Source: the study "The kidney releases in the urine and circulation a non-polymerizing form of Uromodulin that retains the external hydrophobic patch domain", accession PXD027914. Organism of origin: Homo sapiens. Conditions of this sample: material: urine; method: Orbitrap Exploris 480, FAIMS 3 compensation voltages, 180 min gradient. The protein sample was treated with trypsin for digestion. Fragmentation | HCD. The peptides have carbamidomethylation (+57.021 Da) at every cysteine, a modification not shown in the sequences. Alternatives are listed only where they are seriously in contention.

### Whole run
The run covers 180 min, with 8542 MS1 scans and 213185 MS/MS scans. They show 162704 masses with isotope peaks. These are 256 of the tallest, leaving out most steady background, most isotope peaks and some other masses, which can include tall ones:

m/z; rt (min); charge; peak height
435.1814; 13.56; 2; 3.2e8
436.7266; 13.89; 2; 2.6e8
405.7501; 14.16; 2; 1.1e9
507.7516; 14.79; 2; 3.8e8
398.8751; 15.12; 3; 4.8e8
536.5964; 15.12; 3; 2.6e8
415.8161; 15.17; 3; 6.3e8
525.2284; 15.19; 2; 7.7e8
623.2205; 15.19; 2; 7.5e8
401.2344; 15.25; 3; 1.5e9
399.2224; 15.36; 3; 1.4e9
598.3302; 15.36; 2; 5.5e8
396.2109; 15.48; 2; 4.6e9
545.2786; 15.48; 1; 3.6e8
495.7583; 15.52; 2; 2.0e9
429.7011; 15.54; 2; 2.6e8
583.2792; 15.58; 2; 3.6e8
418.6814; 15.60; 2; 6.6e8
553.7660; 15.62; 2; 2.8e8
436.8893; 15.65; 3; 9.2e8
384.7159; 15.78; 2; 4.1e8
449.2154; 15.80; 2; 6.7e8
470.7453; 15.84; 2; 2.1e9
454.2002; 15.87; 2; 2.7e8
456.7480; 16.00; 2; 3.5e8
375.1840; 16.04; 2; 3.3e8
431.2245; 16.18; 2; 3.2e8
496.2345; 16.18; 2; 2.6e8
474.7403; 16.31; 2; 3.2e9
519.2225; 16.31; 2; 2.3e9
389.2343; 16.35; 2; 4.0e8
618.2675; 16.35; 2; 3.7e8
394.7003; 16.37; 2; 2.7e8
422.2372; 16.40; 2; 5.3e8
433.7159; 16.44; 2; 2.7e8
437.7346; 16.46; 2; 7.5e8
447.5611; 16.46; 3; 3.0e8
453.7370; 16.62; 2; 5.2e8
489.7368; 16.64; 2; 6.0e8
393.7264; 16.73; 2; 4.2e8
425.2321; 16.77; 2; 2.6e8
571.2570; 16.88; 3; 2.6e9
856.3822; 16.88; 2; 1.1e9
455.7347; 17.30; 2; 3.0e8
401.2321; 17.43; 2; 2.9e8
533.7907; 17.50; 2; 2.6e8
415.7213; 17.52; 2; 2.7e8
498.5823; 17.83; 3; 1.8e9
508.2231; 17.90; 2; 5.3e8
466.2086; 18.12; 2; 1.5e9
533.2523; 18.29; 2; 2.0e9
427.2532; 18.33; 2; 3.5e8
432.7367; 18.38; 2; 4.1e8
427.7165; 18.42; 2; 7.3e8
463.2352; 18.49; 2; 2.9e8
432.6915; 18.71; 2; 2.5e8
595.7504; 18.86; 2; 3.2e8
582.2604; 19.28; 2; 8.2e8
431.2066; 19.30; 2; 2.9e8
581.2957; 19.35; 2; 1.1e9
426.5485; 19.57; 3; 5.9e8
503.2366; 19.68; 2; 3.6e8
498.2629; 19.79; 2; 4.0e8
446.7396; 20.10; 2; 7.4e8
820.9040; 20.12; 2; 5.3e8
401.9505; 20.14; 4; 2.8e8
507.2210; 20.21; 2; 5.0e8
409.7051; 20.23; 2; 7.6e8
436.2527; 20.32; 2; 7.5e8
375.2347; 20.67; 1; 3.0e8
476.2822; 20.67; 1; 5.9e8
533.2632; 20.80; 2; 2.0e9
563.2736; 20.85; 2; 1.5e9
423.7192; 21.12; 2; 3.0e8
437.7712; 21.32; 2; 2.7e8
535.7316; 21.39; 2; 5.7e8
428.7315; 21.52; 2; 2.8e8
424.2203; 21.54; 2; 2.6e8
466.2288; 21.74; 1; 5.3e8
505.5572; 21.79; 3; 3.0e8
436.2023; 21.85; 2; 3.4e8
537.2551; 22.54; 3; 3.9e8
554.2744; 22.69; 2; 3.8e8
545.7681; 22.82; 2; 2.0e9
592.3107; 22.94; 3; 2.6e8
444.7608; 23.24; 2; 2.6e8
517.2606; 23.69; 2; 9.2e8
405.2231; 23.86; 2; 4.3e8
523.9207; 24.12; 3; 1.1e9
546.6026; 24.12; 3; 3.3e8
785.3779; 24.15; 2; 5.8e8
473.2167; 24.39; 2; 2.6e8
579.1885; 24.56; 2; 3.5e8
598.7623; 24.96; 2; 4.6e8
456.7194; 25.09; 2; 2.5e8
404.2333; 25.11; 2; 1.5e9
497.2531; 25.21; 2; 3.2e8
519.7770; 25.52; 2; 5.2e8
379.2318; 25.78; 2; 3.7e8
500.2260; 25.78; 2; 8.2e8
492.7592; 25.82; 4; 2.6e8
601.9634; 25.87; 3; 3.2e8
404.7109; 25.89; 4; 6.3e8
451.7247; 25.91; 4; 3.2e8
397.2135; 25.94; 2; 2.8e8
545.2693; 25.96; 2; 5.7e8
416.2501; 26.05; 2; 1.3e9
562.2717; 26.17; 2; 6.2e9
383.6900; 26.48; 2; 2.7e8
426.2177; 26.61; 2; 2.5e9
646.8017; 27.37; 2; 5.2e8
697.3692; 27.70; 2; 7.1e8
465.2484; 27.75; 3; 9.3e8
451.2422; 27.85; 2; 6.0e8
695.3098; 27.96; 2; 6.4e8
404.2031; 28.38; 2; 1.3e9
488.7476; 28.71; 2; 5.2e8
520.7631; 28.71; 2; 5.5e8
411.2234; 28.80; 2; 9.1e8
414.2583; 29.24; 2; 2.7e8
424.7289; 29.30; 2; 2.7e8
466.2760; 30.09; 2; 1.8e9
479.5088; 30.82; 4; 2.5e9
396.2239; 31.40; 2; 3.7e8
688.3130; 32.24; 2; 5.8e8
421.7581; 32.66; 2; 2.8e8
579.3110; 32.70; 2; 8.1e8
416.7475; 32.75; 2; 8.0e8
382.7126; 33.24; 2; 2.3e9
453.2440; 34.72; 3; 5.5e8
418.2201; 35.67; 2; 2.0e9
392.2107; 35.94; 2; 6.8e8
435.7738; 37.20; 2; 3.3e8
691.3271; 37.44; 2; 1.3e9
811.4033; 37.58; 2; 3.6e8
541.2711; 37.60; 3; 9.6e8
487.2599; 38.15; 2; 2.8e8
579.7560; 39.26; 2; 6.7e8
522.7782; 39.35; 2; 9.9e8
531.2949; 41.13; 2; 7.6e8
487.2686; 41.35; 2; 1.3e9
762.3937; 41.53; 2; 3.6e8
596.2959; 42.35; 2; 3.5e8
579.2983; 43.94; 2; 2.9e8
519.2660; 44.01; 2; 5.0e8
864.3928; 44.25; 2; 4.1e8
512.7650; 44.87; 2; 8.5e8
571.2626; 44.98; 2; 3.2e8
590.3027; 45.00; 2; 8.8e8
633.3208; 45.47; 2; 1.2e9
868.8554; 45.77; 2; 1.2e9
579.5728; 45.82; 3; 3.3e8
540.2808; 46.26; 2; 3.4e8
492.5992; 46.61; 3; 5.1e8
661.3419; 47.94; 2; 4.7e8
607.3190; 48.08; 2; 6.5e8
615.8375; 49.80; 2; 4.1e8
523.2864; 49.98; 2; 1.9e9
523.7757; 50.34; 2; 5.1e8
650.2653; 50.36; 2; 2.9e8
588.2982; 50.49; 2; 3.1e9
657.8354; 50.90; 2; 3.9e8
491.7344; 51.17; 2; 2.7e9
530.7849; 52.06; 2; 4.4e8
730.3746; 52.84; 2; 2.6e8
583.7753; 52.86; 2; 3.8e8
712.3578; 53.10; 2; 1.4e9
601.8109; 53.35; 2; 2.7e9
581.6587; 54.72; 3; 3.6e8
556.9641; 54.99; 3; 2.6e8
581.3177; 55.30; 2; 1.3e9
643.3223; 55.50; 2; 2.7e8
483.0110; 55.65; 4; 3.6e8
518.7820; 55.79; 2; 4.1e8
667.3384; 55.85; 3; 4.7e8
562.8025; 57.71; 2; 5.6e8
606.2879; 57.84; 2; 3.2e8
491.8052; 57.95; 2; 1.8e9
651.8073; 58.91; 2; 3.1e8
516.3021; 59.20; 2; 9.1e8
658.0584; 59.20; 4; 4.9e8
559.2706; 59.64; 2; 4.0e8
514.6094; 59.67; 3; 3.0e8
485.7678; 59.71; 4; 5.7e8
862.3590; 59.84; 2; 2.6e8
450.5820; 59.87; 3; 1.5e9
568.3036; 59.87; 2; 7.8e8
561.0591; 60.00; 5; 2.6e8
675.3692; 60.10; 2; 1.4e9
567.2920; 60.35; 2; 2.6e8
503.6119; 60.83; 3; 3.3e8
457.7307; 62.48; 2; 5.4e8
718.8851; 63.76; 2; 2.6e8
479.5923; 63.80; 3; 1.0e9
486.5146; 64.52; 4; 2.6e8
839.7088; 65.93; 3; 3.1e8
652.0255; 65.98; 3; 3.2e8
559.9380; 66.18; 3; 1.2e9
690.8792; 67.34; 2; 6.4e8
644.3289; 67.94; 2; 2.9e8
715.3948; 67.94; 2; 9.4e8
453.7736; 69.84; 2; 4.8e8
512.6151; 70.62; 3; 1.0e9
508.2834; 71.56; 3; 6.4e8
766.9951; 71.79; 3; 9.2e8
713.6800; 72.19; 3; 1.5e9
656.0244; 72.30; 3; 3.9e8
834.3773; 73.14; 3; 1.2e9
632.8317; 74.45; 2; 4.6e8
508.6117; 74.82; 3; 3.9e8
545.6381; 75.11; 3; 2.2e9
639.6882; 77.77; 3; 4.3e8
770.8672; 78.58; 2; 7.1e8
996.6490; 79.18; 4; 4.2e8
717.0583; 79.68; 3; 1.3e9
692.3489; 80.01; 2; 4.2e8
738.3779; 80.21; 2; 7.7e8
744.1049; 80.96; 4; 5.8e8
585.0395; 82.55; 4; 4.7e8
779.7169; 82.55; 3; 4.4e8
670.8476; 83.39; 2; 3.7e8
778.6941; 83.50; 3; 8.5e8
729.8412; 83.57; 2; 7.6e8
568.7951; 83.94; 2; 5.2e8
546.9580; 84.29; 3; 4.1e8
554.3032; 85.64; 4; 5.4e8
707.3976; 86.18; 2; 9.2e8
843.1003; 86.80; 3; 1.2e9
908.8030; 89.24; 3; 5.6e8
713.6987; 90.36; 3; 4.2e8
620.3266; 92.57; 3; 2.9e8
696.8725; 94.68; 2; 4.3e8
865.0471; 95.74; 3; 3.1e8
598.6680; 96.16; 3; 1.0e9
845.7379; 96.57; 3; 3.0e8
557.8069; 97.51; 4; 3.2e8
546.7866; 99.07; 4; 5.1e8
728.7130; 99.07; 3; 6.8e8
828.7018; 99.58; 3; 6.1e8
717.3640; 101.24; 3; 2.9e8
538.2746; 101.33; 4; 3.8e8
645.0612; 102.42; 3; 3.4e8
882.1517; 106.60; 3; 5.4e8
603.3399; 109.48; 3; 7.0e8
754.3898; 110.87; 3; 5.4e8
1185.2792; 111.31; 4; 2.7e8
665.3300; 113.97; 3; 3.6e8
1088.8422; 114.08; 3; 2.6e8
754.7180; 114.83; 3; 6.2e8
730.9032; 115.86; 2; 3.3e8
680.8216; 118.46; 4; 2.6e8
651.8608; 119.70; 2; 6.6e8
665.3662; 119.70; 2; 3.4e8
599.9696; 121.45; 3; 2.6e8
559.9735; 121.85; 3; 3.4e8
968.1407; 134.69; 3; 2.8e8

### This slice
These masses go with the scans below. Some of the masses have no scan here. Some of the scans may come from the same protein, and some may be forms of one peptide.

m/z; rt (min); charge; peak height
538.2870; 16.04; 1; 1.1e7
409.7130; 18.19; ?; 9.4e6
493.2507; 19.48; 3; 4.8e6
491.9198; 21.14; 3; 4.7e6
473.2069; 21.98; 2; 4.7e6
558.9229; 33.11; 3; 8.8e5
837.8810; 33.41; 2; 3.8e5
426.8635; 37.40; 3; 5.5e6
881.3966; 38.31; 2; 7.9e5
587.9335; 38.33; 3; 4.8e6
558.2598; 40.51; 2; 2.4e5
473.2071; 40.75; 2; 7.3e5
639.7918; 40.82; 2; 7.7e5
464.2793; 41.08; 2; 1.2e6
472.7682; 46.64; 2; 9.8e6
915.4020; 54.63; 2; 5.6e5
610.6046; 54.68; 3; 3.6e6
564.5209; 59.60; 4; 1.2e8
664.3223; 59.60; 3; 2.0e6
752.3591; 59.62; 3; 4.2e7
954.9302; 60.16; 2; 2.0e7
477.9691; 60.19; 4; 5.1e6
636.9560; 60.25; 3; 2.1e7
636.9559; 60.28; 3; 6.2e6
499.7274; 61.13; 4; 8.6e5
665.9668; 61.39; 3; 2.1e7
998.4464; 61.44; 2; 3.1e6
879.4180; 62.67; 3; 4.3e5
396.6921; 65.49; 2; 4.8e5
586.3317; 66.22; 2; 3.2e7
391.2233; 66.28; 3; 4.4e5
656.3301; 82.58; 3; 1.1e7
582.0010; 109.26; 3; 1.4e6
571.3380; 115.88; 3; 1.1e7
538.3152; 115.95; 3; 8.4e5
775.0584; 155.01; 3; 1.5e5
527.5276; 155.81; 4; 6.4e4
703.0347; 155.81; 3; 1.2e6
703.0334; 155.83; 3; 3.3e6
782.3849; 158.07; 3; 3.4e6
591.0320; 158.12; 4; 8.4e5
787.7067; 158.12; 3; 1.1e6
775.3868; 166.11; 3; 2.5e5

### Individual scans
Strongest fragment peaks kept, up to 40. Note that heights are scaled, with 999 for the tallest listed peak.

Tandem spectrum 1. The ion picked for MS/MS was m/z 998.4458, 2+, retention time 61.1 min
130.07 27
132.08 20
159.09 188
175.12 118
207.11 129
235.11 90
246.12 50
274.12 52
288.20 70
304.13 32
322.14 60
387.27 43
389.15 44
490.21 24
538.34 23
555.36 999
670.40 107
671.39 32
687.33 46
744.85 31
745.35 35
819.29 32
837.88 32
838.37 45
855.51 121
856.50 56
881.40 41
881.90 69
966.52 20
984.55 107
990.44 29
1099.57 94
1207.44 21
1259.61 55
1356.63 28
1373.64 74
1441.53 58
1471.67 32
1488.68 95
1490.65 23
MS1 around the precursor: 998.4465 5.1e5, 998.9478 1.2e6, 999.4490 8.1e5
Shortlist:
#1 SFSWDNCDEGKDPAVIR (0.99)
Assigned peaks: immonium W (159.09), y1 (175.12), a2 (207.11), b2 (235.11), SW-28 internal (246.12), SW internal (274.12), y2 (288.20), b3-18 (304.13), b3 (322.14), y3 (387.27), SWD internal (389.15), b4-18 (490.21), y5-17 (538.34), y5 (555.36), y6 (670.40), y12(2+) (687.33), y13(2+) (744.85), y13(2+) iso1 (745.35), y14(2+) (837.88), y8 (855.51), y15(2+) (881.40), y15(2+) iso1 (881.90), y9-18 (966.52), y9 (984.55), y10 (1099.57), y11 (1259.61), y12-17 (1356.63), y12 (1373.64), b12 (1441.53), y13-17 (1471.67), y13 (1488.68)

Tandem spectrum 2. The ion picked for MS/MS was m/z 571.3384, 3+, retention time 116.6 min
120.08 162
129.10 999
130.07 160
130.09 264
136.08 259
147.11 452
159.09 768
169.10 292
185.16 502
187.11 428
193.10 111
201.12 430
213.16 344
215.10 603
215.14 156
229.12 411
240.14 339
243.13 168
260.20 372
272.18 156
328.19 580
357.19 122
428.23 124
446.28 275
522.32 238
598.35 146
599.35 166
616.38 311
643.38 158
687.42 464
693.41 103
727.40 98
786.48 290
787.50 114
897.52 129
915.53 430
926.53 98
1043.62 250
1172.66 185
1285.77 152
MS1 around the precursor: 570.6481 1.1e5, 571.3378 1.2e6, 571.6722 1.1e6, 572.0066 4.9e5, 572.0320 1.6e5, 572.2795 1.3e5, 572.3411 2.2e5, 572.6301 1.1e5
Shortlist:
#1 VDLVLEKEVAGLWIK (0.99)
Assigned peaks: y1-18 (129.10), y1-17 (130.09), y1 (147.11), immonium W (159.09), LV-28 internal (185.16), a2 (187.11), DL-28 internal (201.12), LV internal (213.16), b2 (215.10), LE-28 internal (215.14), DL internal (229.12), LE internal (243.13), y2 (260.20), b3 (328.19), GLW internal (357.19), y3 (446.28), y9(2+) (522.32), y5-17 (599.35), y5 (616.38), y11(2+) (643.38), y6 (687.42), y7 (786.48), y8-18 (897.52), y8 (915.53), b8 (926.53), y9 (1043.62), y10 (1172.66), y11 (1285.77)

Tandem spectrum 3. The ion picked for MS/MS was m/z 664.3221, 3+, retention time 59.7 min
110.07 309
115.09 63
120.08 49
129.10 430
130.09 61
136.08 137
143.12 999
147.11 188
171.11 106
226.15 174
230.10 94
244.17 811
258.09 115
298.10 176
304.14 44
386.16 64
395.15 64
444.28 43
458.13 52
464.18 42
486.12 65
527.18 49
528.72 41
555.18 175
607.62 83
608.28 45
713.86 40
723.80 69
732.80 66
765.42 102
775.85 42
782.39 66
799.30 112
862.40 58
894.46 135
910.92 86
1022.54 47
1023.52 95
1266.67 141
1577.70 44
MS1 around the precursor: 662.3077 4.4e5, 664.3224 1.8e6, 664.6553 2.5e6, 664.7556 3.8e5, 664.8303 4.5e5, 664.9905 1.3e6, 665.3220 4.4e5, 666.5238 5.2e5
Shortlist:
#1 GLPCHCPFKEGTYSLPK (0.99)
Assigned peaks: immonium H (110.07), immonium F (120.08), y1-18 (129.10), y1-17 (130.09), immonium Y (136.08), a2 (143.12), y1 (147.11), b2 (171.11), y2-18 (226.15), PC-28 internal (230.10), y2 (244.17), PC internal (258.09), CH internal (298.10), PCH internal (395.15), y4 (444.28), CHC internal (458.13), PCHC internal (555.18), y15(3+) (607.62), y12(2+) (713.86), y7 (765.42), y13(2+) (782.39), PCHCPF internal (799.30), y14(2+) (862.40), y8 (894.46), y15(2+) (910.92), y11 (1266.67)

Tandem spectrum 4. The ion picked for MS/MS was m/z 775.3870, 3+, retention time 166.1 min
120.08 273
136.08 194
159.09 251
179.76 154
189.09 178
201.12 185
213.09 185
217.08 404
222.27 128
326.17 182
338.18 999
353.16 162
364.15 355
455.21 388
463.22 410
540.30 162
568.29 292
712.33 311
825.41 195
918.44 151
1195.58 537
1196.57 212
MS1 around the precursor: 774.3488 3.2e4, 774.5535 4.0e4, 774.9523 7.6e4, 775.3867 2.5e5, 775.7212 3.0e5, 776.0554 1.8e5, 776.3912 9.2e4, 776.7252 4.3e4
Shortlist:
#1 SEFVVPDLELPSWLTTGN(deam)YR (0.90)
Assigned peaks: immonium F (120.08), immonium Y (136.08), immonium W (159.09), a2 (189.09), PD internal (213.09), b2 (217.08), PDL internal (326.17), y2 (338.18), b3 (364.15), PDLE internal (455.21), b4 (463.22), y6 (712.33), y7 (825.41), y10 (1195.58)

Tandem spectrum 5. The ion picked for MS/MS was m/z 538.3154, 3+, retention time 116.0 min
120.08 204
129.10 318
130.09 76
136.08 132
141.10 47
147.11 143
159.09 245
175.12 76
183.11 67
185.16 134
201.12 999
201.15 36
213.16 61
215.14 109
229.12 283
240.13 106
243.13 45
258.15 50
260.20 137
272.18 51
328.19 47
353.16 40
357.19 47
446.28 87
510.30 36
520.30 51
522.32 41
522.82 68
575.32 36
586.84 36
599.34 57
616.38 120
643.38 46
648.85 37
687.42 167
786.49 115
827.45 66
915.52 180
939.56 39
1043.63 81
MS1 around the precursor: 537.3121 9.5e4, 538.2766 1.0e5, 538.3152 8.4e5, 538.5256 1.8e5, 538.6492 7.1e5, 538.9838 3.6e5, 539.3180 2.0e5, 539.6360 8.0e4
Relative to scan 2, the neutral mass is about 99.07 Da lighter. Recurring here: scan 2's y3, y5, y6, y7, y8, y9, y9(2+) and y11(2+). Shifted by that mass: scan 2's b3 to 229.12 (b2 here), b8 to 827.45 (b7 here).
Shortlist:
#1 DLVLEKEVAGLWIK (0.99)
Assigned peaks: y1-18 (129.10), y1-17 (130.09), y1 (147.11), immonium W (159.09), LV-28 internal (185.16), a2 (201.12), LV internal (213.16), LE-28 internal (215.14), b2 (229.12), EK-18 internal (240.13), LE internal (243.13), EK internal (258.15), y2 (260.20), b3 (328.19), GLW internal (357.19), y3 (446.28), y9(2+) (522.32), y10(2+) (586.84), y5 (616.38), y11(2+) (643.38), y6 (687.42), y7 (786.49), b7 (827.45), y8 (915.52), y9 (1043.63)

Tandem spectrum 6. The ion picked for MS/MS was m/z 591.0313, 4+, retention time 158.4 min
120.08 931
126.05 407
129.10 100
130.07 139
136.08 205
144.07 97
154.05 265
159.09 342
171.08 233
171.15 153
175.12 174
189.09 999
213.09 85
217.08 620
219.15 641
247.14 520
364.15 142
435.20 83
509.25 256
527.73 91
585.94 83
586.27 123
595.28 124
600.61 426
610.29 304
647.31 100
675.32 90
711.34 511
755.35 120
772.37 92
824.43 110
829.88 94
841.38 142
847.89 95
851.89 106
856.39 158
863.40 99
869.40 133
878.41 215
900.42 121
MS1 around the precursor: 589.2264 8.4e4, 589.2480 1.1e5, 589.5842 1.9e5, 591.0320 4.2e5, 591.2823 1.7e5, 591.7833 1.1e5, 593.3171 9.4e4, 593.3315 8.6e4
Shortlist:
#1 SEFVVPDLELPSWLTTGNYR, carrying a calcium ion in place of two protons (+37.947 Da) at an undetermined site (0.40)
Assigned peaks: immonium F (120.08), immonium Y (136.08), immonium W (159.09), y1 (175.12), a2 (189.09), PD internal (213.09), b2 (217.08), FV-28 internal (219.15), FV internal (247.14), b3 (364.15), y3-17 (435.20), y4 (509.25), y5 (610.29), y6 (711.34), y7 (824.43), y14(2+) (851.89), y15(2+) (900.42)

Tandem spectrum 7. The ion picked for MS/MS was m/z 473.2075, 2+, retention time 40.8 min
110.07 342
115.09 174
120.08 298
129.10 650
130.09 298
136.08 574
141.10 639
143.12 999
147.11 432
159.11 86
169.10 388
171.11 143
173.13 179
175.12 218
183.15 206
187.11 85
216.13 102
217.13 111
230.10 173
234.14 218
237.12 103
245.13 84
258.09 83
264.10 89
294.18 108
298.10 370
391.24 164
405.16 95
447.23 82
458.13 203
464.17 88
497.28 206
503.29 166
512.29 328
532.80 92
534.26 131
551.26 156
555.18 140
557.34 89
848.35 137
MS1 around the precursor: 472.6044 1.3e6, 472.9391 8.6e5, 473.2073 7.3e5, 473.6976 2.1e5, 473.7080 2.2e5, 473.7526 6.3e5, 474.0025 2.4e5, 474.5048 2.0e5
Shortlist:
#1 PCHCPFK (0.99)
Assigned peaks: immonium H (110.07), immonium F (120.08), y1-18 (129.10), y1-17 (130.09), y1 (147.11), a2 (230.10), b2 (258.09), y2 (294.18), y3 (391.24), CPF internal (405.16), CHC internal (458.13), y4 (551.26), b4 (555.18), y6 (848.35)

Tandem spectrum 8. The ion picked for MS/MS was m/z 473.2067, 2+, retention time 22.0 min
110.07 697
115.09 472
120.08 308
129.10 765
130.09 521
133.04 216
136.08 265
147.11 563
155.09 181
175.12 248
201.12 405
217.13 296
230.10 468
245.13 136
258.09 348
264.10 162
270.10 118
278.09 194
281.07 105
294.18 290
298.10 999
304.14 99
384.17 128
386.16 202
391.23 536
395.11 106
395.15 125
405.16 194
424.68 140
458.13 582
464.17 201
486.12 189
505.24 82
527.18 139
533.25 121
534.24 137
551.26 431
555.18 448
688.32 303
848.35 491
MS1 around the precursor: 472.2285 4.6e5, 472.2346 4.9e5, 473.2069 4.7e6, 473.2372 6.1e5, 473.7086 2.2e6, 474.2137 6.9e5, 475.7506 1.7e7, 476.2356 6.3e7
Same precursor as scan 7, but 19 min earlier. Shared peaks include that scan's b2, b4, y1, y2, y3, y4 and y6.
Shortlist:
#1 PCHCPFK (0.99)
Assigned peaks: immonium H (110.07), immonium F (120.08), y1-18 (129.10), y1-17 (130.09), immonium C(cam) (133.04), y1 (147.11), PF-28 internal (217.13), a2 (230.10), PF internal (245.13), b2 (258.09), CH-28 internal (270.10), b4(2+) (278.09), y2 (294.18), CH internal (298.10), y3 (391.23), b3 (395.15), CPF internal (405.16), y6(2+) (424.68), CHC internal (458.13), a4 (527.18), y4-18 (533.25), y4-17 (534.24), y4 (551.26), b4 (555.18), y5 (688.32), y6 (848.35)

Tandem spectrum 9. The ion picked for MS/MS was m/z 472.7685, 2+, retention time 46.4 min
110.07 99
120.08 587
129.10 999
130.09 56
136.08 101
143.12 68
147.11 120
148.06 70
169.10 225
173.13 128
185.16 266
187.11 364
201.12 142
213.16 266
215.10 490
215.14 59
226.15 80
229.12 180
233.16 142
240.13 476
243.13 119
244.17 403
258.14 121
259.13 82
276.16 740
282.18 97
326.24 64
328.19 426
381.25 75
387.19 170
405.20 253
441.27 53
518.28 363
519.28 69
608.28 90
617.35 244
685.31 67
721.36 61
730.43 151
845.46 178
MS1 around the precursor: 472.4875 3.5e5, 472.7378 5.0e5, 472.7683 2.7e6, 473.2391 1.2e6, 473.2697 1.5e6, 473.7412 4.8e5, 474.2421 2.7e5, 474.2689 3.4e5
Compared with scan 2, this peptide measures about 767.47 Da lighter. Recurring here: scan 2's b2 and b3. Shifted by that mass: scan 2's y8 to 148.06 (y1 here), y9 to 276.16 (y2 here), y10 to 405.20 (y3 here).
Shortlist:
#1 VDLVLEKE (0.99)
Assigned peaks: y1 (148.06), LV-28 internal (185.16), a2 (187.11), DL-28 internal (201.12), LV internal (213.16), b2 (215.10), LE-28 internal (215.14), DL internal (229.12), LE internal (243.13), y2-18 (258.14), y2-17 (259.13), y2 (276.16), LVL internal (326.24), b3 (328.19), y3-18 (387.19), y3 (405.20), DLVL internal (441.27), y4 (518.28), y5 (617.35), y6 (730.43), y7 (845.46)

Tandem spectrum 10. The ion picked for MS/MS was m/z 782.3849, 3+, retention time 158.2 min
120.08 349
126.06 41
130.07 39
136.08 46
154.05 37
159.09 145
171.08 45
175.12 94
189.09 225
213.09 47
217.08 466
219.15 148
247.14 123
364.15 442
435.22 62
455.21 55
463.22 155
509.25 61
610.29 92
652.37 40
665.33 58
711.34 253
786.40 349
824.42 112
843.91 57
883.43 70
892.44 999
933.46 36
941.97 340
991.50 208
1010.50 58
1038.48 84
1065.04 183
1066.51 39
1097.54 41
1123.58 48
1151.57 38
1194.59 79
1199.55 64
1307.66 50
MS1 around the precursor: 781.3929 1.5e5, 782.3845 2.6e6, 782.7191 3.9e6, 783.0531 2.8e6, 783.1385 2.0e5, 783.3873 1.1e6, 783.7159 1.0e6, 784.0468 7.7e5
Compared with scan 4, the neutral mass is about 20.99 Da heavier. Shared peaks include scan 4's b2, b3 and b4.
Shortlist:
#1 SEFVVPDLELPSWLTTGNYR with a sodium ion in place of a proton (+21.982 Da); the site is not settled (0.90)
Assigned peaks: immonium F (120.08), immonium Y (136.08), immonium W (159.09), y1 (175.12), a2 (189.09), b2 (217.08), FV-28 internal (219.15), FV internal (247.14), b3 (364.15), a4 (435.22), b4 (463.22), y4 (509.25), y5 (610.29), y6 (711.34), y7 (824.42), y14(2+) (843.91), y15-18(2+) (883.43), y15(2+) (892.44), y16-17(2+) (933.46), y16(2+) (941.97), y17(2+) (991.50), y8 (1010.50), b9 (1038.48), y18(2+) (1065.04), y9 (1097.54), b10 (1151.57), y10 (1194.59), y11 (1307.66)

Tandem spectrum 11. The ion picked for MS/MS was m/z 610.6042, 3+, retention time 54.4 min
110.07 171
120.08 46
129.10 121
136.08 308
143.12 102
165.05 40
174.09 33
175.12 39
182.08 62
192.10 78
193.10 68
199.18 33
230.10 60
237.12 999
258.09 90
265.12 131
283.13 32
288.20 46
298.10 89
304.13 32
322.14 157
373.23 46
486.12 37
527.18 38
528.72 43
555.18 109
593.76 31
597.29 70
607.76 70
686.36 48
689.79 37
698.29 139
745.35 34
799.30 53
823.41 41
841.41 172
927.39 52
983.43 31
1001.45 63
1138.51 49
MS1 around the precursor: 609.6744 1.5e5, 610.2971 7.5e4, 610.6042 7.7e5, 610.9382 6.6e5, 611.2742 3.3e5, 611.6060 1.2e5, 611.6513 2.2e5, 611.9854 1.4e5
Shortlist:
#1 TYGLPCHCPFKEGTY (0.99)
Assigned peaks: immonium H (110.07), immonium F (120.08), immonium Y (136.08), y1 (182.08), PC-28 internal (230.10), a2 (237.12), PC internal (258.09), b2 (265.12), y2 (283.13), CH internal (298.10), b3-18 (304.13), b3 (322.14), PFK internal (373.23), y5 (597.29), y11-17(2+) (689.79), y11(2+) (698.29), PCHCPF internal (799.30), y7-18 (823.41), y7 (841.41), y8-18 (983.43), y8 (1001.45), y9 (1138.51)

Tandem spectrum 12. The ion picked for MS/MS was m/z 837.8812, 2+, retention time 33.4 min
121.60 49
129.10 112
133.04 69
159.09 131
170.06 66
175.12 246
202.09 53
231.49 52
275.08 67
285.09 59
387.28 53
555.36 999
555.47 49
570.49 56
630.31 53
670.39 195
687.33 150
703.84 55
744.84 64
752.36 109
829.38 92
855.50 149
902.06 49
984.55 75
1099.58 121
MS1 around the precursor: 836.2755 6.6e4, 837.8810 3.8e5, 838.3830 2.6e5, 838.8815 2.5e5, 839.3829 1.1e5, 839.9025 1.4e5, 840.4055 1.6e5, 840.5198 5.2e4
Compared with scan 1, this peptide measures about 321.13 Da lighter. Shared peaks include that scan's y3, y5, y6, y8, y9, y10, y12(2+) and y13(2+).
Shortlist:
#1 WDNCDEGKDPAVIR (0.99)
Assigned peaks: immonium C(cam) (133.04), immonium W (159.09), y1 (175.12), y3 (387.28), y5 (555.36), y11(2+) (630.31), y6 (670.39), y12(2+) (687.33), y13(2+) (744.84), p-17(2+) (829.38), y8 (855.50), y9 (984.55), y10 (1099.58)

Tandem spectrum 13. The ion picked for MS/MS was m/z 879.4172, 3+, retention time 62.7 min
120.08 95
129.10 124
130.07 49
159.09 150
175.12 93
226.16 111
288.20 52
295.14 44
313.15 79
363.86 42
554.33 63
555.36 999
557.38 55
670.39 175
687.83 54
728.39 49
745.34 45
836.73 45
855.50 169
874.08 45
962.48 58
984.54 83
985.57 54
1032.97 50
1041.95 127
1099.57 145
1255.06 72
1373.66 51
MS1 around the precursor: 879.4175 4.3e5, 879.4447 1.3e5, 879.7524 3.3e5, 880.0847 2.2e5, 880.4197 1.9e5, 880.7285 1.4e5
Compared with scan 1, this peptide measures about 640.35 Da heavier. The peaks in common include scan 1's y1, y2, y5, y6, y8, y9, y10 and y12. Moved by the same mass: that scan's b3 to 962.48 (b9 here).
Shortlist:
#1 KPSQLSSFSWDNCDEGKDPAVIR (0.99)
Assigned peaks: immonium F (120.08), immonium W (159.09), y1 (175.12), b2 (226.16), y2 (288.20), PSQ-18 internal (295.14), PSQ internal (313.15), b5 (554.33), y5 (555.36), y6 (670.39), b7 (728.39), y8 (855.50), b9 (962.48), y9 (984.54), y18-18(2+) (1032.97), y18(2+) (1041.95), y10 (1099.57), y12 (1373.66)

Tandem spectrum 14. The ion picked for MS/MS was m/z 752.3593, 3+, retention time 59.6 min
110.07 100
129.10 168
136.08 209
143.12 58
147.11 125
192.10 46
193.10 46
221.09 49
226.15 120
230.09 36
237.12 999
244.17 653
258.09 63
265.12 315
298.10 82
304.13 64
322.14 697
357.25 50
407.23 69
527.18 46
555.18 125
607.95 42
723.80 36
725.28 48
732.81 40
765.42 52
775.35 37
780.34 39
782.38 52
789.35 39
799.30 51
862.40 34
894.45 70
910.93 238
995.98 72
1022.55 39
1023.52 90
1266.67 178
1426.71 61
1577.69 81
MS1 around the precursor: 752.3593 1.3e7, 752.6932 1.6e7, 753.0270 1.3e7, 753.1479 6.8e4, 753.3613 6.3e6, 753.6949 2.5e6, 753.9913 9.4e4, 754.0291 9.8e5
Compared with scan 3, this peptide measures about 264.11 Da heavier. The two peak together, so the shorter may have broken off the longer in the ion source. Recurring here: that scan's y1, y2, y7, y8, y11, y13(2+), y14(2+) and y15(2+).
Shortlist:
#1 TYGLPCHCPFKEGTYSLPK (0.99)
Assigned peaks: immonium H (110.07), y1-18 (129.10), immonium Y (136.08), y1 (147.11), YG-28 internal (193.10), YG internal (221.09), y2-18 (226.15), PC-28 internal (230.09), a2 (237.12), y2 (244.17), PC internal (258.09), b2 (265.12), CH internal (298.10), b3-18 (304.13), b3 (322.14), y3 (357.25), PCHC internal (555.18), y7 (765.42), y13(2+) (782.38), PCHCPF internal (799.30), y14(2+) (862.40), y8 (894.45), y15(2+) (910.93), y17(2+) (995.98), y9 (1022.55), y11 (1266.67), y12 (1426.71)

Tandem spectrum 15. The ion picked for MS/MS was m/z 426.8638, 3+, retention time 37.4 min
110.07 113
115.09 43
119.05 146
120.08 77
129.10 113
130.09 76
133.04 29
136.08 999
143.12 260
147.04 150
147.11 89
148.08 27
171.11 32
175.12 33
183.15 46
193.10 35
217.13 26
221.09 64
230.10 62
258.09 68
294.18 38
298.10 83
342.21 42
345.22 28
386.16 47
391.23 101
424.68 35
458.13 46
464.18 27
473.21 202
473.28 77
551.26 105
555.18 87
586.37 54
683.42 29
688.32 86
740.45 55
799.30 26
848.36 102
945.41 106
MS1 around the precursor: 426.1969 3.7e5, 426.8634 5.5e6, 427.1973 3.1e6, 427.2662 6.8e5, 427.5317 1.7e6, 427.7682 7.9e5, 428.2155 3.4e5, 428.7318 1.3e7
Against scan 7, this peptide measures about 333.17 Da heavier. The peaks in common include scan 7's y1, y2, y3, y4 and y6.
Shortlist:
#1 YGLPCHCPFK (0.99)
Assigned peaks: immonium H (110.07), immonium F (120.08), y1-18 (129.10), y1-17 (130.09), immonium C(cam) (133.04), immonium Y (136.08), GL-28 internal (143.12), y1 (147.11), GL internal (171.11), a2 (193.10), b2 (221.09), PC-28 internal (230.10), PC internal (258.09), y2 (294.18), CH internal (298.10), y3 (391.23), y6(2+) (424.68), CHC internal (458.13), y7(2+) (473.21), y4 (551.26), PCHC internal (555.18), y5 (688.32), PCHCPF internal (799.30), y6 (848.36), y7 (945.41)

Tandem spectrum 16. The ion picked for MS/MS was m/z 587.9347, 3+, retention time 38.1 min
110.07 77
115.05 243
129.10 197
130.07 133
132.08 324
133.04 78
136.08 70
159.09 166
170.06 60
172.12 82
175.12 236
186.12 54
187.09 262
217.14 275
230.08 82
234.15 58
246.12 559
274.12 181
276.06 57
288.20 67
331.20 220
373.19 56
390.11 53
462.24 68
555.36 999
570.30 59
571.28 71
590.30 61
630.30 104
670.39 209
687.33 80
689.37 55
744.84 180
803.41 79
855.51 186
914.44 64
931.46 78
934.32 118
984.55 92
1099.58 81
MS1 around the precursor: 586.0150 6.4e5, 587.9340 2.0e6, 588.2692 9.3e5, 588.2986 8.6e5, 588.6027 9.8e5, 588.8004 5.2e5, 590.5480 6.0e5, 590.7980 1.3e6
Compared with scan 12, the neutral mass is about 87.03 Da heavier. The peaks in common include that scan's y5, y6, y8, y9, y10, y11(2+), y12(2+) and y13(2+).
Shortlist:
#1 SWDNCDEGKDPAVIR (0.99)
Assigned peaks: immonium C(cam) (133.04), immonium W (159.09), y1 (175.12), GK internal (186.12), a2 (246.12), b2 (274.12), CD internal (276.06), y2 (288.20), DNC internal (390.11), y5 (555.36), y11(2+) (630.30), y6 (670.39), y12(2+) (687.33), y13(2+) (744.84), y8 (855.51), y9 (984.55), y10 (1099.58)

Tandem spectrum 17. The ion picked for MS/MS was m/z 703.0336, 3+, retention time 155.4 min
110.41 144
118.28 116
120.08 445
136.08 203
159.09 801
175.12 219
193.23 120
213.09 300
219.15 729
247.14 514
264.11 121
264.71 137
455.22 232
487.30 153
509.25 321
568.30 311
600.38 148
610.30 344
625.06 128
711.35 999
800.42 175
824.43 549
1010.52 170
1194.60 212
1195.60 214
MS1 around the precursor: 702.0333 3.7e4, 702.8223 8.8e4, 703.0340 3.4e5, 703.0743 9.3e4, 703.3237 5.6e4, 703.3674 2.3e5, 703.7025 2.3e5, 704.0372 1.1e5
Relative to scan 10, the neutral mass is about 238.05 Da lighter. Shared peaks include that scan's y1, y4, y5, y6, y7 and y10. Moved by the same mass: scan 10's b9 to 800.42 (b7 here).
Shortlist:
#1 FVVPDLELPSWLTTGNYR (0.99)
Assigned peaks: immonium F (120.08), immonium Y (136.08), immonium W (159.09), y1 (175.12), PD internal (213.09), a2 (219.15), b2 (247.14), PDLE internal (455.22), y4 (509.25), PDLEL internal (568.30), y5 (610.30), y6 (711.35), b7 (800.42), y7 (824.43), y8 (1010.52), y10 (1194.60), y10 iso1 (1195.60)

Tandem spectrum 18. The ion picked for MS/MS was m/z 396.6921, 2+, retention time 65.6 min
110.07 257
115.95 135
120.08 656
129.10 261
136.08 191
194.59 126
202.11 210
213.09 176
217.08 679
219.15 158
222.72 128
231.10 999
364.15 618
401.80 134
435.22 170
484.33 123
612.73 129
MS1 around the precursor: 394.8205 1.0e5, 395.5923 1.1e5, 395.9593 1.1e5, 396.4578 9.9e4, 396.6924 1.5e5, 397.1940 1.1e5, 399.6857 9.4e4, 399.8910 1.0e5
Shortlist:
#1 SEFVVPD (0.85)
Assigned peaks: immonium F (120.08), y2-18 (213.09), b2 (217.08), y2 (231.10), b3 (364.15)

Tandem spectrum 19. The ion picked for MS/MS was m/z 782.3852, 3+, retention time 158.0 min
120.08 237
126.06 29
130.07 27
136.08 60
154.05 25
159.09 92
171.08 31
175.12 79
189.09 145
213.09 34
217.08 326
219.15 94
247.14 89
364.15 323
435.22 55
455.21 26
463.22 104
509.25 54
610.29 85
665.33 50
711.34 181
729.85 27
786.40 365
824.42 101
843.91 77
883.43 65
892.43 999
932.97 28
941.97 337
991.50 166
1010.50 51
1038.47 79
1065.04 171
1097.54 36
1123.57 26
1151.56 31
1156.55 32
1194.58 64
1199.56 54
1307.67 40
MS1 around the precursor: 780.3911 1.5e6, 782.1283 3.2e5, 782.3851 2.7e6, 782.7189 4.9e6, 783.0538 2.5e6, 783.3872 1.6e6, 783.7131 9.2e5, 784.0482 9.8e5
Same precursor as scan 10 and at about the same time. A modification may sit on another residue here, which would move the fragments between the two sites. The peaks in common include that scan's y9, y10, y11, y14(2+), y15(2+), y16(2+), y17(2+) and y18(2+).
Shortlist:
#1 SEFVVPDLELPSWLTTGNYR, carrying a sodium ion in place of a proton (+21.982 Da) at an undetermined site (0.90)
Assigned peaks: immonium F (120.08), immonium Y (136.08), immonium W (159.09), y1 (175.12), a2 (189.09), PD internal (213.09), b2 (217.08), FV-28 internal (219.15), FV internal (247.14), b3 (364.15), a4 (435.22), b4 (463.22), y4 (509.25), y5 (610.29), y6 (711.34), y12(2+) (729.85), y13(2+) (786.40), y7 (824.42), y14(2+) (843.91), y15-18(2+) (883.43), y15(2+) (892.43), y16-18(2+) (932.97), y16(2+) (941.97), y17(2+) (991.50), y8 (1010.50), b9 (1038.47), y18(2+) (1065.04), y9 (1097.54), a10 (1123.57), b10 (1151.56), y10 (1194.58), y11 (1307.67)

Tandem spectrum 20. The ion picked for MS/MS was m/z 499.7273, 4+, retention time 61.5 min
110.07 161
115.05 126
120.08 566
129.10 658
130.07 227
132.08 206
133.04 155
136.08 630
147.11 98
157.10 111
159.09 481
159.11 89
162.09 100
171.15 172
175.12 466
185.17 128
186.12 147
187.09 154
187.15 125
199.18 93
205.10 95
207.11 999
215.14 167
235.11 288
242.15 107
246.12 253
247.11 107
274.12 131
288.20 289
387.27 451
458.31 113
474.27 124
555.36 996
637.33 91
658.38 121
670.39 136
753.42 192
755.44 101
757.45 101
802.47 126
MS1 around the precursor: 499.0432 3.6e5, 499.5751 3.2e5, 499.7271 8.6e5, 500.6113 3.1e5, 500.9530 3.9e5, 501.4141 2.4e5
Same neutral mass as scan 1, at another charge and at about the same time. Shared peaks include that scan's b2, y1, y2, y3, y5 and y6.
Shortlist:
#1 SFSWDNCDEGKDPAVIR (0.90)
Assigned peaks: immonium F (120.08), immonium C(cam) (133.04), immonium W (159.09), y1 (175.12), GK internal (186.12), a2 (207.11), b2 (235.11), SW-28 internal (246.12), SW internal (274.12), y2 (288.20), y3 (387.27), y4 (458.31), y5 (555.36), y6 (670.39)

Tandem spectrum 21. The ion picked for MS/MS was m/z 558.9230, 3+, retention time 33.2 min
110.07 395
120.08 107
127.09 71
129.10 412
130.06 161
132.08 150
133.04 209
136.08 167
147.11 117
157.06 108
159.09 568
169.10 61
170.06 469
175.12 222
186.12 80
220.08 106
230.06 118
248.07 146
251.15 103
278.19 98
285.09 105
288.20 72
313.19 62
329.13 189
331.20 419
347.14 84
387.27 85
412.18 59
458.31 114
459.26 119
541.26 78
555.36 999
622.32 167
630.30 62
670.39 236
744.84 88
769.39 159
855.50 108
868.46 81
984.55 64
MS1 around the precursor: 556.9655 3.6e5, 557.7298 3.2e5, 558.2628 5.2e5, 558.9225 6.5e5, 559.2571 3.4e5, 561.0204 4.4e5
Same neutral mass as scan 12, at another charge and at about the same time. Shared peaks include that scan's y1, y3, y5, y6, y8, y9, y11(2+) and y13(2+).
Shortlist:
#1 WDNCDEGKDPAVIR (0.99)
Assigned peaks: immonium C(cam) (133.04), immonium W (159.09), y1 (175.12), y5(2+) (278.19), y2 (288.20), y3 (387.27), y4 (458.31), y5 (555.36), y11(2+) (630.30), y6 (670.39), y13(2+) (744.84), y8 (855.50), y9 (984.55)

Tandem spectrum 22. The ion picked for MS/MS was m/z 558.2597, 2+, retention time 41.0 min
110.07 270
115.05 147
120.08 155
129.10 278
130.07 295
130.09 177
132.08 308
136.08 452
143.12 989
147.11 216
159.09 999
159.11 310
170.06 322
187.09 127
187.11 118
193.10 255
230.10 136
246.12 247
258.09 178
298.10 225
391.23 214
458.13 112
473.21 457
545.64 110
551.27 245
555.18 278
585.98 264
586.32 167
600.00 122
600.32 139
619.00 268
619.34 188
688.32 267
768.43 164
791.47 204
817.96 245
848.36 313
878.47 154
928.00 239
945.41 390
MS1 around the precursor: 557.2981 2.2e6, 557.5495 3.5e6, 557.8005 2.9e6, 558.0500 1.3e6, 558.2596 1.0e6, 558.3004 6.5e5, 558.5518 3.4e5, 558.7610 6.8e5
Against scan 15, this peptide measures about 163.06 Da lighter. Shared peaks include that scan's y1, y3, y4, y5, y6, y7 and y7(2+).
Shortlist:
#1 GLPCHCPFK (0.99)
Assigned peaks: immonium H (110.07), immonium F (120.08), y1-18 (129.10), y1-17 (130.09), a2 (143.12), y1 (147.11), y3 (391.23), CHC internal (458.13), y7(2+) (473.21), y4 (551.27), PCHC internal (555.18), y5 (688.32), y6 (848.36), y7 (945.41)

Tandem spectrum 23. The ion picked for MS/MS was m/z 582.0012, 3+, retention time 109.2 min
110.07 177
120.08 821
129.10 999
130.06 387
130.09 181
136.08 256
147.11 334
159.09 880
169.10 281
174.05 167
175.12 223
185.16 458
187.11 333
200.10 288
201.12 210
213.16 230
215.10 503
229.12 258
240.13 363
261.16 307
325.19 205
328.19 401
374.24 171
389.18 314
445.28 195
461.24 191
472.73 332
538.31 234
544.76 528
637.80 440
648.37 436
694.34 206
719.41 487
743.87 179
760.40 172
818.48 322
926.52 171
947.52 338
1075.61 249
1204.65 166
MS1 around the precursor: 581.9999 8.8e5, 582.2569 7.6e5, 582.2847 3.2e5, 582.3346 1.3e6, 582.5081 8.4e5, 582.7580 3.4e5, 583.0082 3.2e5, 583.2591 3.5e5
Compared with scan 2, the neutral mass is about 31.99 Da heavier. Recurring here: that scan's b2, b3, b8 and y1. Moved by the same mass: scan 2's y5 to 648.37, y6 to 719.41, y7 to 818.48, y8 to 947.52, y9 to 1075.61.
Shortlist:
#1 VDLVLEKEVAGLW(diox)IK (0.85)
Assigned peaks: y1-18 (129.10), y1-17 (130.09), y1 (147.11), immonium W (159.09), a2 (187.11), b2 (215.10), b3 (328.19), GLW(diox) internal (389.18), y3-17 (461.24), y9(2+) (538.31), y5 (648.37), y6 (719.41), y7 (818.48), b8 (926.52), y8 (947.52), y9 (1075.61), y10 (1204.65)

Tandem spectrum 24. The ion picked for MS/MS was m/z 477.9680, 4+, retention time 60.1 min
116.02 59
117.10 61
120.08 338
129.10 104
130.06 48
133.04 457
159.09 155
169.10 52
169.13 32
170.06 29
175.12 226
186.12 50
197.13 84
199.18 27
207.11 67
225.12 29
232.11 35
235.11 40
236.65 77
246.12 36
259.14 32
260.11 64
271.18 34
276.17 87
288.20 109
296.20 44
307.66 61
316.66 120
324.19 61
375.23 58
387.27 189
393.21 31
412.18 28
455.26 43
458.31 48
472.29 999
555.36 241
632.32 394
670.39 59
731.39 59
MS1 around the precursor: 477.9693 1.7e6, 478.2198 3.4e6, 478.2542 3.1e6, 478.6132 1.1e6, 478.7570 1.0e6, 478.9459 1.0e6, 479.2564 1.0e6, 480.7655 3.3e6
Against scan 1, this peptide measures about 87.03 Da lighter. Recurring here: that scan's y1, y2, y3, y5 and y6. Moved by the same mass: scan 1's b3 to 235.11 (b2 here).
Shortlist:
#1 FSWDNCDEGKDPAVIR (0.90)
Assigned peaks: immonium F (120.08), immonium C(cam) (133.04), immonium W (159.09), y1 (175.12), a2 (207.11), b2 (235.11), y2-17 (271.18), y2 (288.20), y3 (387.27), y4 (458.31), y5 (555.36), y6 (670.39)

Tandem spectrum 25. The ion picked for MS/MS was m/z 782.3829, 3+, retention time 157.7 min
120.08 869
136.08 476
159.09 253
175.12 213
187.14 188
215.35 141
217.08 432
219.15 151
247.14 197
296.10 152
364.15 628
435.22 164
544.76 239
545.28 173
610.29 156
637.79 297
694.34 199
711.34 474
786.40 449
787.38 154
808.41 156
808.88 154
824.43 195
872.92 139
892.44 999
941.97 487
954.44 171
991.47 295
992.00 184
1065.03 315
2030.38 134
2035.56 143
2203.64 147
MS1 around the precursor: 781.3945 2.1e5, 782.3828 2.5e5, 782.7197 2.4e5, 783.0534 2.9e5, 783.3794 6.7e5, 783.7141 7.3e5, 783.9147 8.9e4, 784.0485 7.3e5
Shortlist:
#1 SEFVVPDLELPSWLTTGNYR and a sodium ion in place of a proton (+21.982 Da), position not fixed by the fragments (0.40)
Assigned peaks: immonium F (120.08), immonium Y (136.08), immonium W (159.09), y1 (175.12), b2 (217.08), FV internal (247.14), b3 (364.15), y5 (610.29), y6 (711.34), y13(2+) (786.40), y7 (824.43), y15(2+) (892.44), y16(2+) (941.97), y18(2+) (1065.03)

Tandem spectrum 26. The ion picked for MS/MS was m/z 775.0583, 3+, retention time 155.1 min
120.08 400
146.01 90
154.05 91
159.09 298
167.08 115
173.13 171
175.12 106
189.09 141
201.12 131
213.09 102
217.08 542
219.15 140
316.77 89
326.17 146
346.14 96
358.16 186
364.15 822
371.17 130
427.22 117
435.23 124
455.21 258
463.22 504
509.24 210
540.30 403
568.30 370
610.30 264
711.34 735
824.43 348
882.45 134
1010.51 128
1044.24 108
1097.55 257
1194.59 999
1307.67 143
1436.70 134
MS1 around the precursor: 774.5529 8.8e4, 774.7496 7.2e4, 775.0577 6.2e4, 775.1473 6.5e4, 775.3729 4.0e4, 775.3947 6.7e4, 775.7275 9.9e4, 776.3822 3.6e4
Relative to scan 4, the neutral mass is about 0.99 Da lighter. The peaks in common include scan 4's b2, b3 and b4. Shifted by that mass: that scan's y6 to 711.34, y7 to 824.43, y10 to 1194.59.
Shortlist:
#1 SEFVVPDLELPSWLTTGNYR (0.99)
Assigned peaks: immonium F (120.08), immonium W (159.09), y1 (175.12), a2 (189.09), PD internal (213.09), b2 (217.08), PDL internal (326.17), b3-18 (346.14), DLE internal (358.16), b3 (364.15), PSW internal (371.17), ELPS internal (427.22), a4 (435.23), PDLE internal (455.21), b4 (463.22), y4 (509.24), PDLEL internal (568.30), y5 (610.30), y6 (711.34), y7 (824.43), y8 (1010.51), y9 (1097.55), y10 (1194.59), y11 (1307.67), y12 (1436.70)

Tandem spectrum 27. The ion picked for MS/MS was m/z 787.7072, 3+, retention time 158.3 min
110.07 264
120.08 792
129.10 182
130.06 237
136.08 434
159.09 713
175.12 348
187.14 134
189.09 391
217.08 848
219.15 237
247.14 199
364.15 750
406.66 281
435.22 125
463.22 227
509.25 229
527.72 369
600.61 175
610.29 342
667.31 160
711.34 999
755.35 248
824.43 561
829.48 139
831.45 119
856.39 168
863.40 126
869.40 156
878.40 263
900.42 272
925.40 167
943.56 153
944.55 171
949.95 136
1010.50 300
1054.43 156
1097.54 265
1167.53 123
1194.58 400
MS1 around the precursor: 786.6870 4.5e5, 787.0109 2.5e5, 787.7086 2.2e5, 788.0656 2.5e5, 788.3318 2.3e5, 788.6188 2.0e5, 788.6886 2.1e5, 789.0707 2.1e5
Against scan 26, the neutral mass is about 37.95 Da heavier. Recurring here: that scan's y1, y4, y5, y6, y7, y8, y9 and y10.
Shortlist:
#1 SEFVVPDLELPSWLTTGNYR with a calcium ion in place of two protons (+37.947 Da); the site is not settled (0.90)
Assigned peaks: immonium F (120.08), immonium Y (136.08), immonium W (159.09), y1 (175.12), a2 (189.09), b2 (217.08), FV-28 internal (219.15), FV internal (247.14), b3 (364.15), a4 (435.22), b4 (463.22), y4 (509.25), y5 (610.29), y6 (711.34), y7 (824.43), y15(2+) (900.42), b8 (925.40), y16(2+) (949.95), y8 (1010.50), b9 (1054.43), y9 (1097.54), b10 (1167.53), y10 (1194.58)

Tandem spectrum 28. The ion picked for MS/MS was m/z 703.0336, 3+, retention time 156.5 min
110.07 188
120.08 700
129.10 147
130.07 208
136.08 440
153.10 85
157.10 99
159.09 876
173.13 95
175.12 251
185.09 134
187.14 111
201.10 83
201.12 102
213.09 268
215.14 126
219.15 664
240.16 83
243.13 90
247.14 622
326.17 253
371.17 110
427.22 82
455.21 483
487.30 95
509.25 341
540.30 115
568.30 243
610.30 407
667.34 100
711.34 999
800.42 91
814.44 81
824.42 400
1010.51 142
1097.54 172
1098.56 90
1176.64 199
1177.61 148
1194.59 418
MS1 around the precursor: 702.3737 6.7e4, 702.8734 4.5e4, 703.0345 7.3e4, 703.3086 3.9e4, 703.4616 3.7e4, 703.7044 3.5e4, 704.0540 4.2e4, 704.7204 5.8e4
Same precursor as scan 17. Recurring here: scan 17's b7, y1, y4, y5, y6, y7, y8 and y10.
Shortlist:
#1 FVVPDLELPSWLTTGNYR (0.99)
Assigned peaks: immonium F (120.08), immonium Y (136.08), PS-28 internal (157.10), immonium W (159.09), y1 (175.12), PS internal (185.09), LT-28 internal (187.14), PD internal (213.09), LT internal (215.14), a2 (219.15), LE internal (243.13), b2 (247.14), PDL internal (326.17), PSW internal (371.17), PDLE internal (455.21), y4 (509.25), PDLEL internal (568.30), y5 (610.30), y6 (711.34), b7 (800.42), y7 (824.42), y8 (1010.51), y9 (1097.54), y10 (1194.59)

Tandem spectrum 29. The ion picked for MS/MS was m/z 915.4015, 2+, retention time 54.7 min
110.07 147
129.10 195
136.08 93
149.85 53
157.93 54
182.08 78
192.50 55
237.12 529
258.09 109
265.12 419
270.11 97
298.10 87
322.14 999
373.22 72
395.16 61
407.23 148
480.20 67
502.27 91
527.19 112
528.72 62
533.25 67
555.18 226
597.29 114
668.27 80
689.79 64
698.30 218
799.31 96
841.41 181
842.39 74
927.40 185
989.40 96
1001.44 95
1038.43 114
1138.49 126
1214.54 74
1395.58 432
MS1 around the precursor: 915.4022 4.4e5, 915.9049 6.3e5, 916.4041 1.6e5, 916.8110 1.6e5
Same neutral mass as scan 11, at another charge and at about the same time. Recurring here: scan 11's b2, b3, y1, y5, y7, y8, y9 and y11(2+).
Shortlist:
#1 TYGLPCHCPFKEGTY (0.99)
Assigned peaks: immonium H (110.07), immonium Y (136.08), y1 (182.08), a2 (237.12), PC internal (258.09), b2 (265.12), CH internal (298.10), b3 (322.14), PFK internal (373.22), PCHC internal (555.18), y5 (597.29), y11(2+) (698.30), y7 (841.41), b8 (989.40), y8 (1001.44), y9 (1138.49), y11 (1395.58)

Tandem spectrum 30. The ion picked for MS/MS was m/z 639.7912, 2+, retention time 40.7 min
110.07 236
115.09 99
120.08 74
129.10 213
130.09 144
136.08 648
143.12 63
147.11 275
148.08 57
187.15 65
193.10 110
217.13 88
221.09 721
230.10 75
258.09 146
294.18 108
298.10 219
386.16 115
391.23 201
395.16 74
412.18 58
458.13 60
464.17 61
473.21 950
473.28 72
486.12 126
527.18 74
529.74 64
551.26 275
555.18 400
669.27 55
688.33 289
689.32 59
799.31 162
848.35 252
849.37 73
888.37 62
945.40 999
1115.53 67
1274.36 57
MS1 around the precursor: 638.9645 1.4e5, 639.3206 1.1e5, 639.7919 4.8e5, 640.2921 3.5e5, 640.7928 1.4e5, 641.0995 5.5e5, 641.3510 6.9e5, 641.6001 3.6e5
Same neutral mass as scan 15, in a different charge state, but 3 min later. Shared peaks include that scan's y1, y2, y3, y4, y5, y6, y7 and y7(2+).
Shortlist:
#1 YGLPCHCPFK (0.99)
Assigned peaks: immonium H (110.07), immonium F (120.08), y1-18 (129.10), y1-17 (130.09), immonium Y (136.08), y1 (147.11), a2 (193.10), b2 (221.09), PC-28 internal (230.10), PC internal (258.09), y2 (294.18), CH internal (298.10), y3 (391.23), CHC internal (458.13), y7(2+) (473.21), y8(2+) (529.74), y4 (551.26), PCHC internal (555.18), y5 (688.33), y6 (848.35), y7 (945.40), y9 (1115.53)

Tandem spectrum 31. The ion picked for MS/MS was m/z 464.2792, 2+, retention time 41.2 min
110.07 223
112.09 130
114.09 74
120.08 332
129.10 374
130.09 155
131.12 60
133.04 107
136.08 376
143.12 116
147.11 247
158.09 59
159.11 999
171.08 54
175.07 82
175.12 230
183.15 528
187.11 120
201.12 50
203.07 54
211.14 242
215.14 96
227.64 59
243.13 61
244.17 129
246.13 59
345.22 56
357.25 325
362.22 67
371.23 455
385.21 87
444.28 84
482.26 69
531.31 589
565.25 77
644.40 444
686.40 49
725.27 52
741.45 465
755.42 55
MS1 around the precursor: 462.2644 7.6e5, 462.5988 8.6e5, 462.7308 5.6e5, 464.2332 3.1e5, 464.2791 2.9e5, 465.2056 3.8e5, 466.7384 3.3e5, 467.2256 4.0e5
Shortlist:
#1 SVPLSSPLK (0.99)
Assigned peaks: y1-18 (129.10), y1-17 (130.09), y1 (147.11), a2 (159.11), SS internal (175.07), PL-28 internal (183.15), b2 (187.11), LS internal (201.12), PL internal (211.14), y3 (357.25), y7-18(2+) (362.22), y7(2+) (371.23), PLSS internal (385.21), y4 (444.28), PLSSP internal (482.26), y5 (531.31), y6 (644.40), y7 (741.45)

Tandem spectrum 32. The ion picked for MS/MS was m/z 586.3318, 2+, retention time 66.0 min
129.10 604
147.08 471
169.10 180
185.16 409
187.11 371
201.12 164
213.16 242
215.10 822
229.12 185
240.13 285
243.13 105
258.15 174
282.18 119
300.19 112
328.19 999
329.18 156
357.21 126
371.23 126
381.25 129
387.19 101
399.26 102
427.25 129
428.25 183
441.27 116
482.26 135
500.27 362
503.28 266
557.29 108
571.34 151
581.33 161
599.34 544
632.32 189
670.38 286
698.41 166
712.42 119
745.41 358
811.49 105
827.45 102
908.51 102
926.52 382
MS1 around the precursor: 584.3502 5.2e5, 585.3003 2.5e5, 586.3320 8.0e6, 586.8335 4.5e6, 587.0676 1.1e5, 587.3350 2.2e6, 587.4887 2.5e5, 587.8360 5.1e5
Relative to scan 9, this peptide measures about 227.13 Da heavier. Recurring here: scan 9's b2 and b3. Shifted by that mass: that scan's y2 to 503.28 (y5 here), y3 to 632.32 (y6 here), y4 to 745.41 (y7 here).
Shortlist:
#1 VDLVLEKEVAG (0.99)
Assigned peaks: y2 (147.08), LV-28 internal (185.16), a2 (187.11), DL-28 internal (201.12), LV internal (213.16), b2 (215.10), DL internal (229.12), EK-18 internal (240.13), LE internal (243.13), EK internal (258.15), a3 (300.19), b3 (328.19), KEV internal (357.21), LEK internal (371.23), EKE internal (387.19), a4 (399.26), b4 (427.25), KEVA internal (428.25), DLVL internal (441.27), LEKE internal (500.27), y5 (503.28), y6 (632.32), y7 (745.41), y8-17 (827.45), b8-18 (908.51), b8 (926.52)

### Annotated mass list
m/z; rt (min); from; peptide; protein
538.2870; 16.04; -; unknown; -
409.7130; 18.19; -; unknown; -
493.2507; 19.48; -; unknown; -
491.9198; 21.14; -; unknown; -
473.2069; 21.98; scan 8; PCHCPFK; GM2A
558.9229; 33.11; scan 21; WDNCDEGKDPAVIR; GM2A
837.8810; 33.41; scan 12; WDNCDEGKDPAVIR; GM2A
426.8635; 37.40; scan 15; YGLPCHCPFK; GM2A
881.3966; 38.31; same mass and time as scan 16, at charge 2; SWDNCDEGKDPAVIR; GM2A
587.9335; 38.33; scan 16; SWDNCDEGKDPAVIR; GM2A
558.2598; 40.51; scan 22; GLPCHCPFK; GM2A
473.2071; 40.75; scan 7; PCHCPFK; GM2A
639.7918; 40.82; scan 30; YGLPCHCPFK; GM2A
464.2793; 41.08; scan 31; SVPLSSPLK; GM2A
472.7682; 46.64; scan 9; VDLVLEKE; GM2A
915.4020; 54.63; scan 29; TYGLPCHCPFKEGTY; GM2A
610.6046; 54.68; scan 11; TYGLPCHCPFKEGTY; GM2A
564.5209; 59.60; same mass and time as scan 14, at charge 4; TYGLPCHCPFKEGTYSLPK; GM2A
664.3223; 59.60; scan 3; GLPCHCPFKEGTYSLPK; GM2A
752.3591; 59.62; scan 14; TYGLPCHCPFKEGTYSLPK; GM2A
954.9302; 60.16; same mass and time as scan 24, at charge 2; FSWDNCDEGKDPAVIR; GM2A
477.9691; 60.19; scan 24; FSWDNCDEGKDPAVIR; GM2A
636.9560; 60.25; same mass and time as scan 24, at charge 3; FSWDNCDEGKDPAVIR; GM2A
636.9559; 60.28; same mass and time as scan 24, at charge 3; FSWDNCDEGKDPAVIR; GM2A
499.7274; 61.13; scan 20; SFSWDNCDEGKDPAVIR; GM2A
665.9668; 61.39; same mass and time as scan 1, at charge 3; SFSWDNCDEGKDPAVIR; GM2A
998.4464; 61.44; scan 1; SFSWDNCDEGKDPAVIR; GM2A
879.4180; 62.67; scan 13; KPSQLSSFSWDNCDEGKDPAVIR; GM2A
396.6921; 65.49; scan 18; SEFVVPD; GM2A
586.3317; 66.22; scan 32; VDLVLEKEVAG; GM2A
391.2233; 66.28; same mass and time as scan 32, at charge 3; VDLVLEKEVAG; GM2A
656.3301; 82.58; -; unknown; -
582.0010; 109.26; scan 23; VDLVLEKEVAGLW(diox)IK; GM2A
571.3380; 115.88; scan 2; VDLVLEKEVAGLWIK; GM2A
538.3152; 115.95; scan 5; DLVLEKEVAGLWIK; GM2A
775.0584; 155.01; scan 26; SEFVVPDLELPSWLTTGNYR; GM2A
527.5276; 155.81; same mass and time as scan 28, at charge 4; FVVPDLELPSWLTTGNYR; GM2A
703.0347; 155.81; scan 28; FVVPDLELPSWLTTGNYR; GM2A
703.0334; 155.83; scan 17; FVVPDLELPSWLTTGNYR; GM2A
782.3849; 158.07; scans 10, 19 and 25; SEFVVPDLELPSWLTTGNYR plus a sodium ion in place of a proton (+21.982 Da), site not determined; GM2A
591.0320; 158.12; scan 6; SEFVVPDLELPSWLTTGNYR and a calcium ion in place of two protons (+37.947 Da), position not fixed by the fragments (only a guess); GM2A, if the peptide is right
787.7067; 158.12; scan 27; SEFVVPDLELPSWLTTGNYR and a calcium ion in place of two protons (+37.947 Da), position not fixed by the fragments; GM2A
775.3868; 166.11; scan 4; SEFVVPDLELPSWLTTGN(deam)YR; GM2A

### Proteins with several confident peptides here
- Scans 1, 2, 3, 4, 5, 7, 8, 9, 10, 11, 12, 13, 14, 15, 16, 17, 18, 19, 20, 21, 22, 23, 24, 26, 27, 28, 29, 30, 31 and 32: 19 peptides of Ganglioside GM2 activator (GM2A, P17900). These scans cover residues 27-49, 73-96 and 131-169 of its 193 residues. Scans 6 and 25 may belong here too.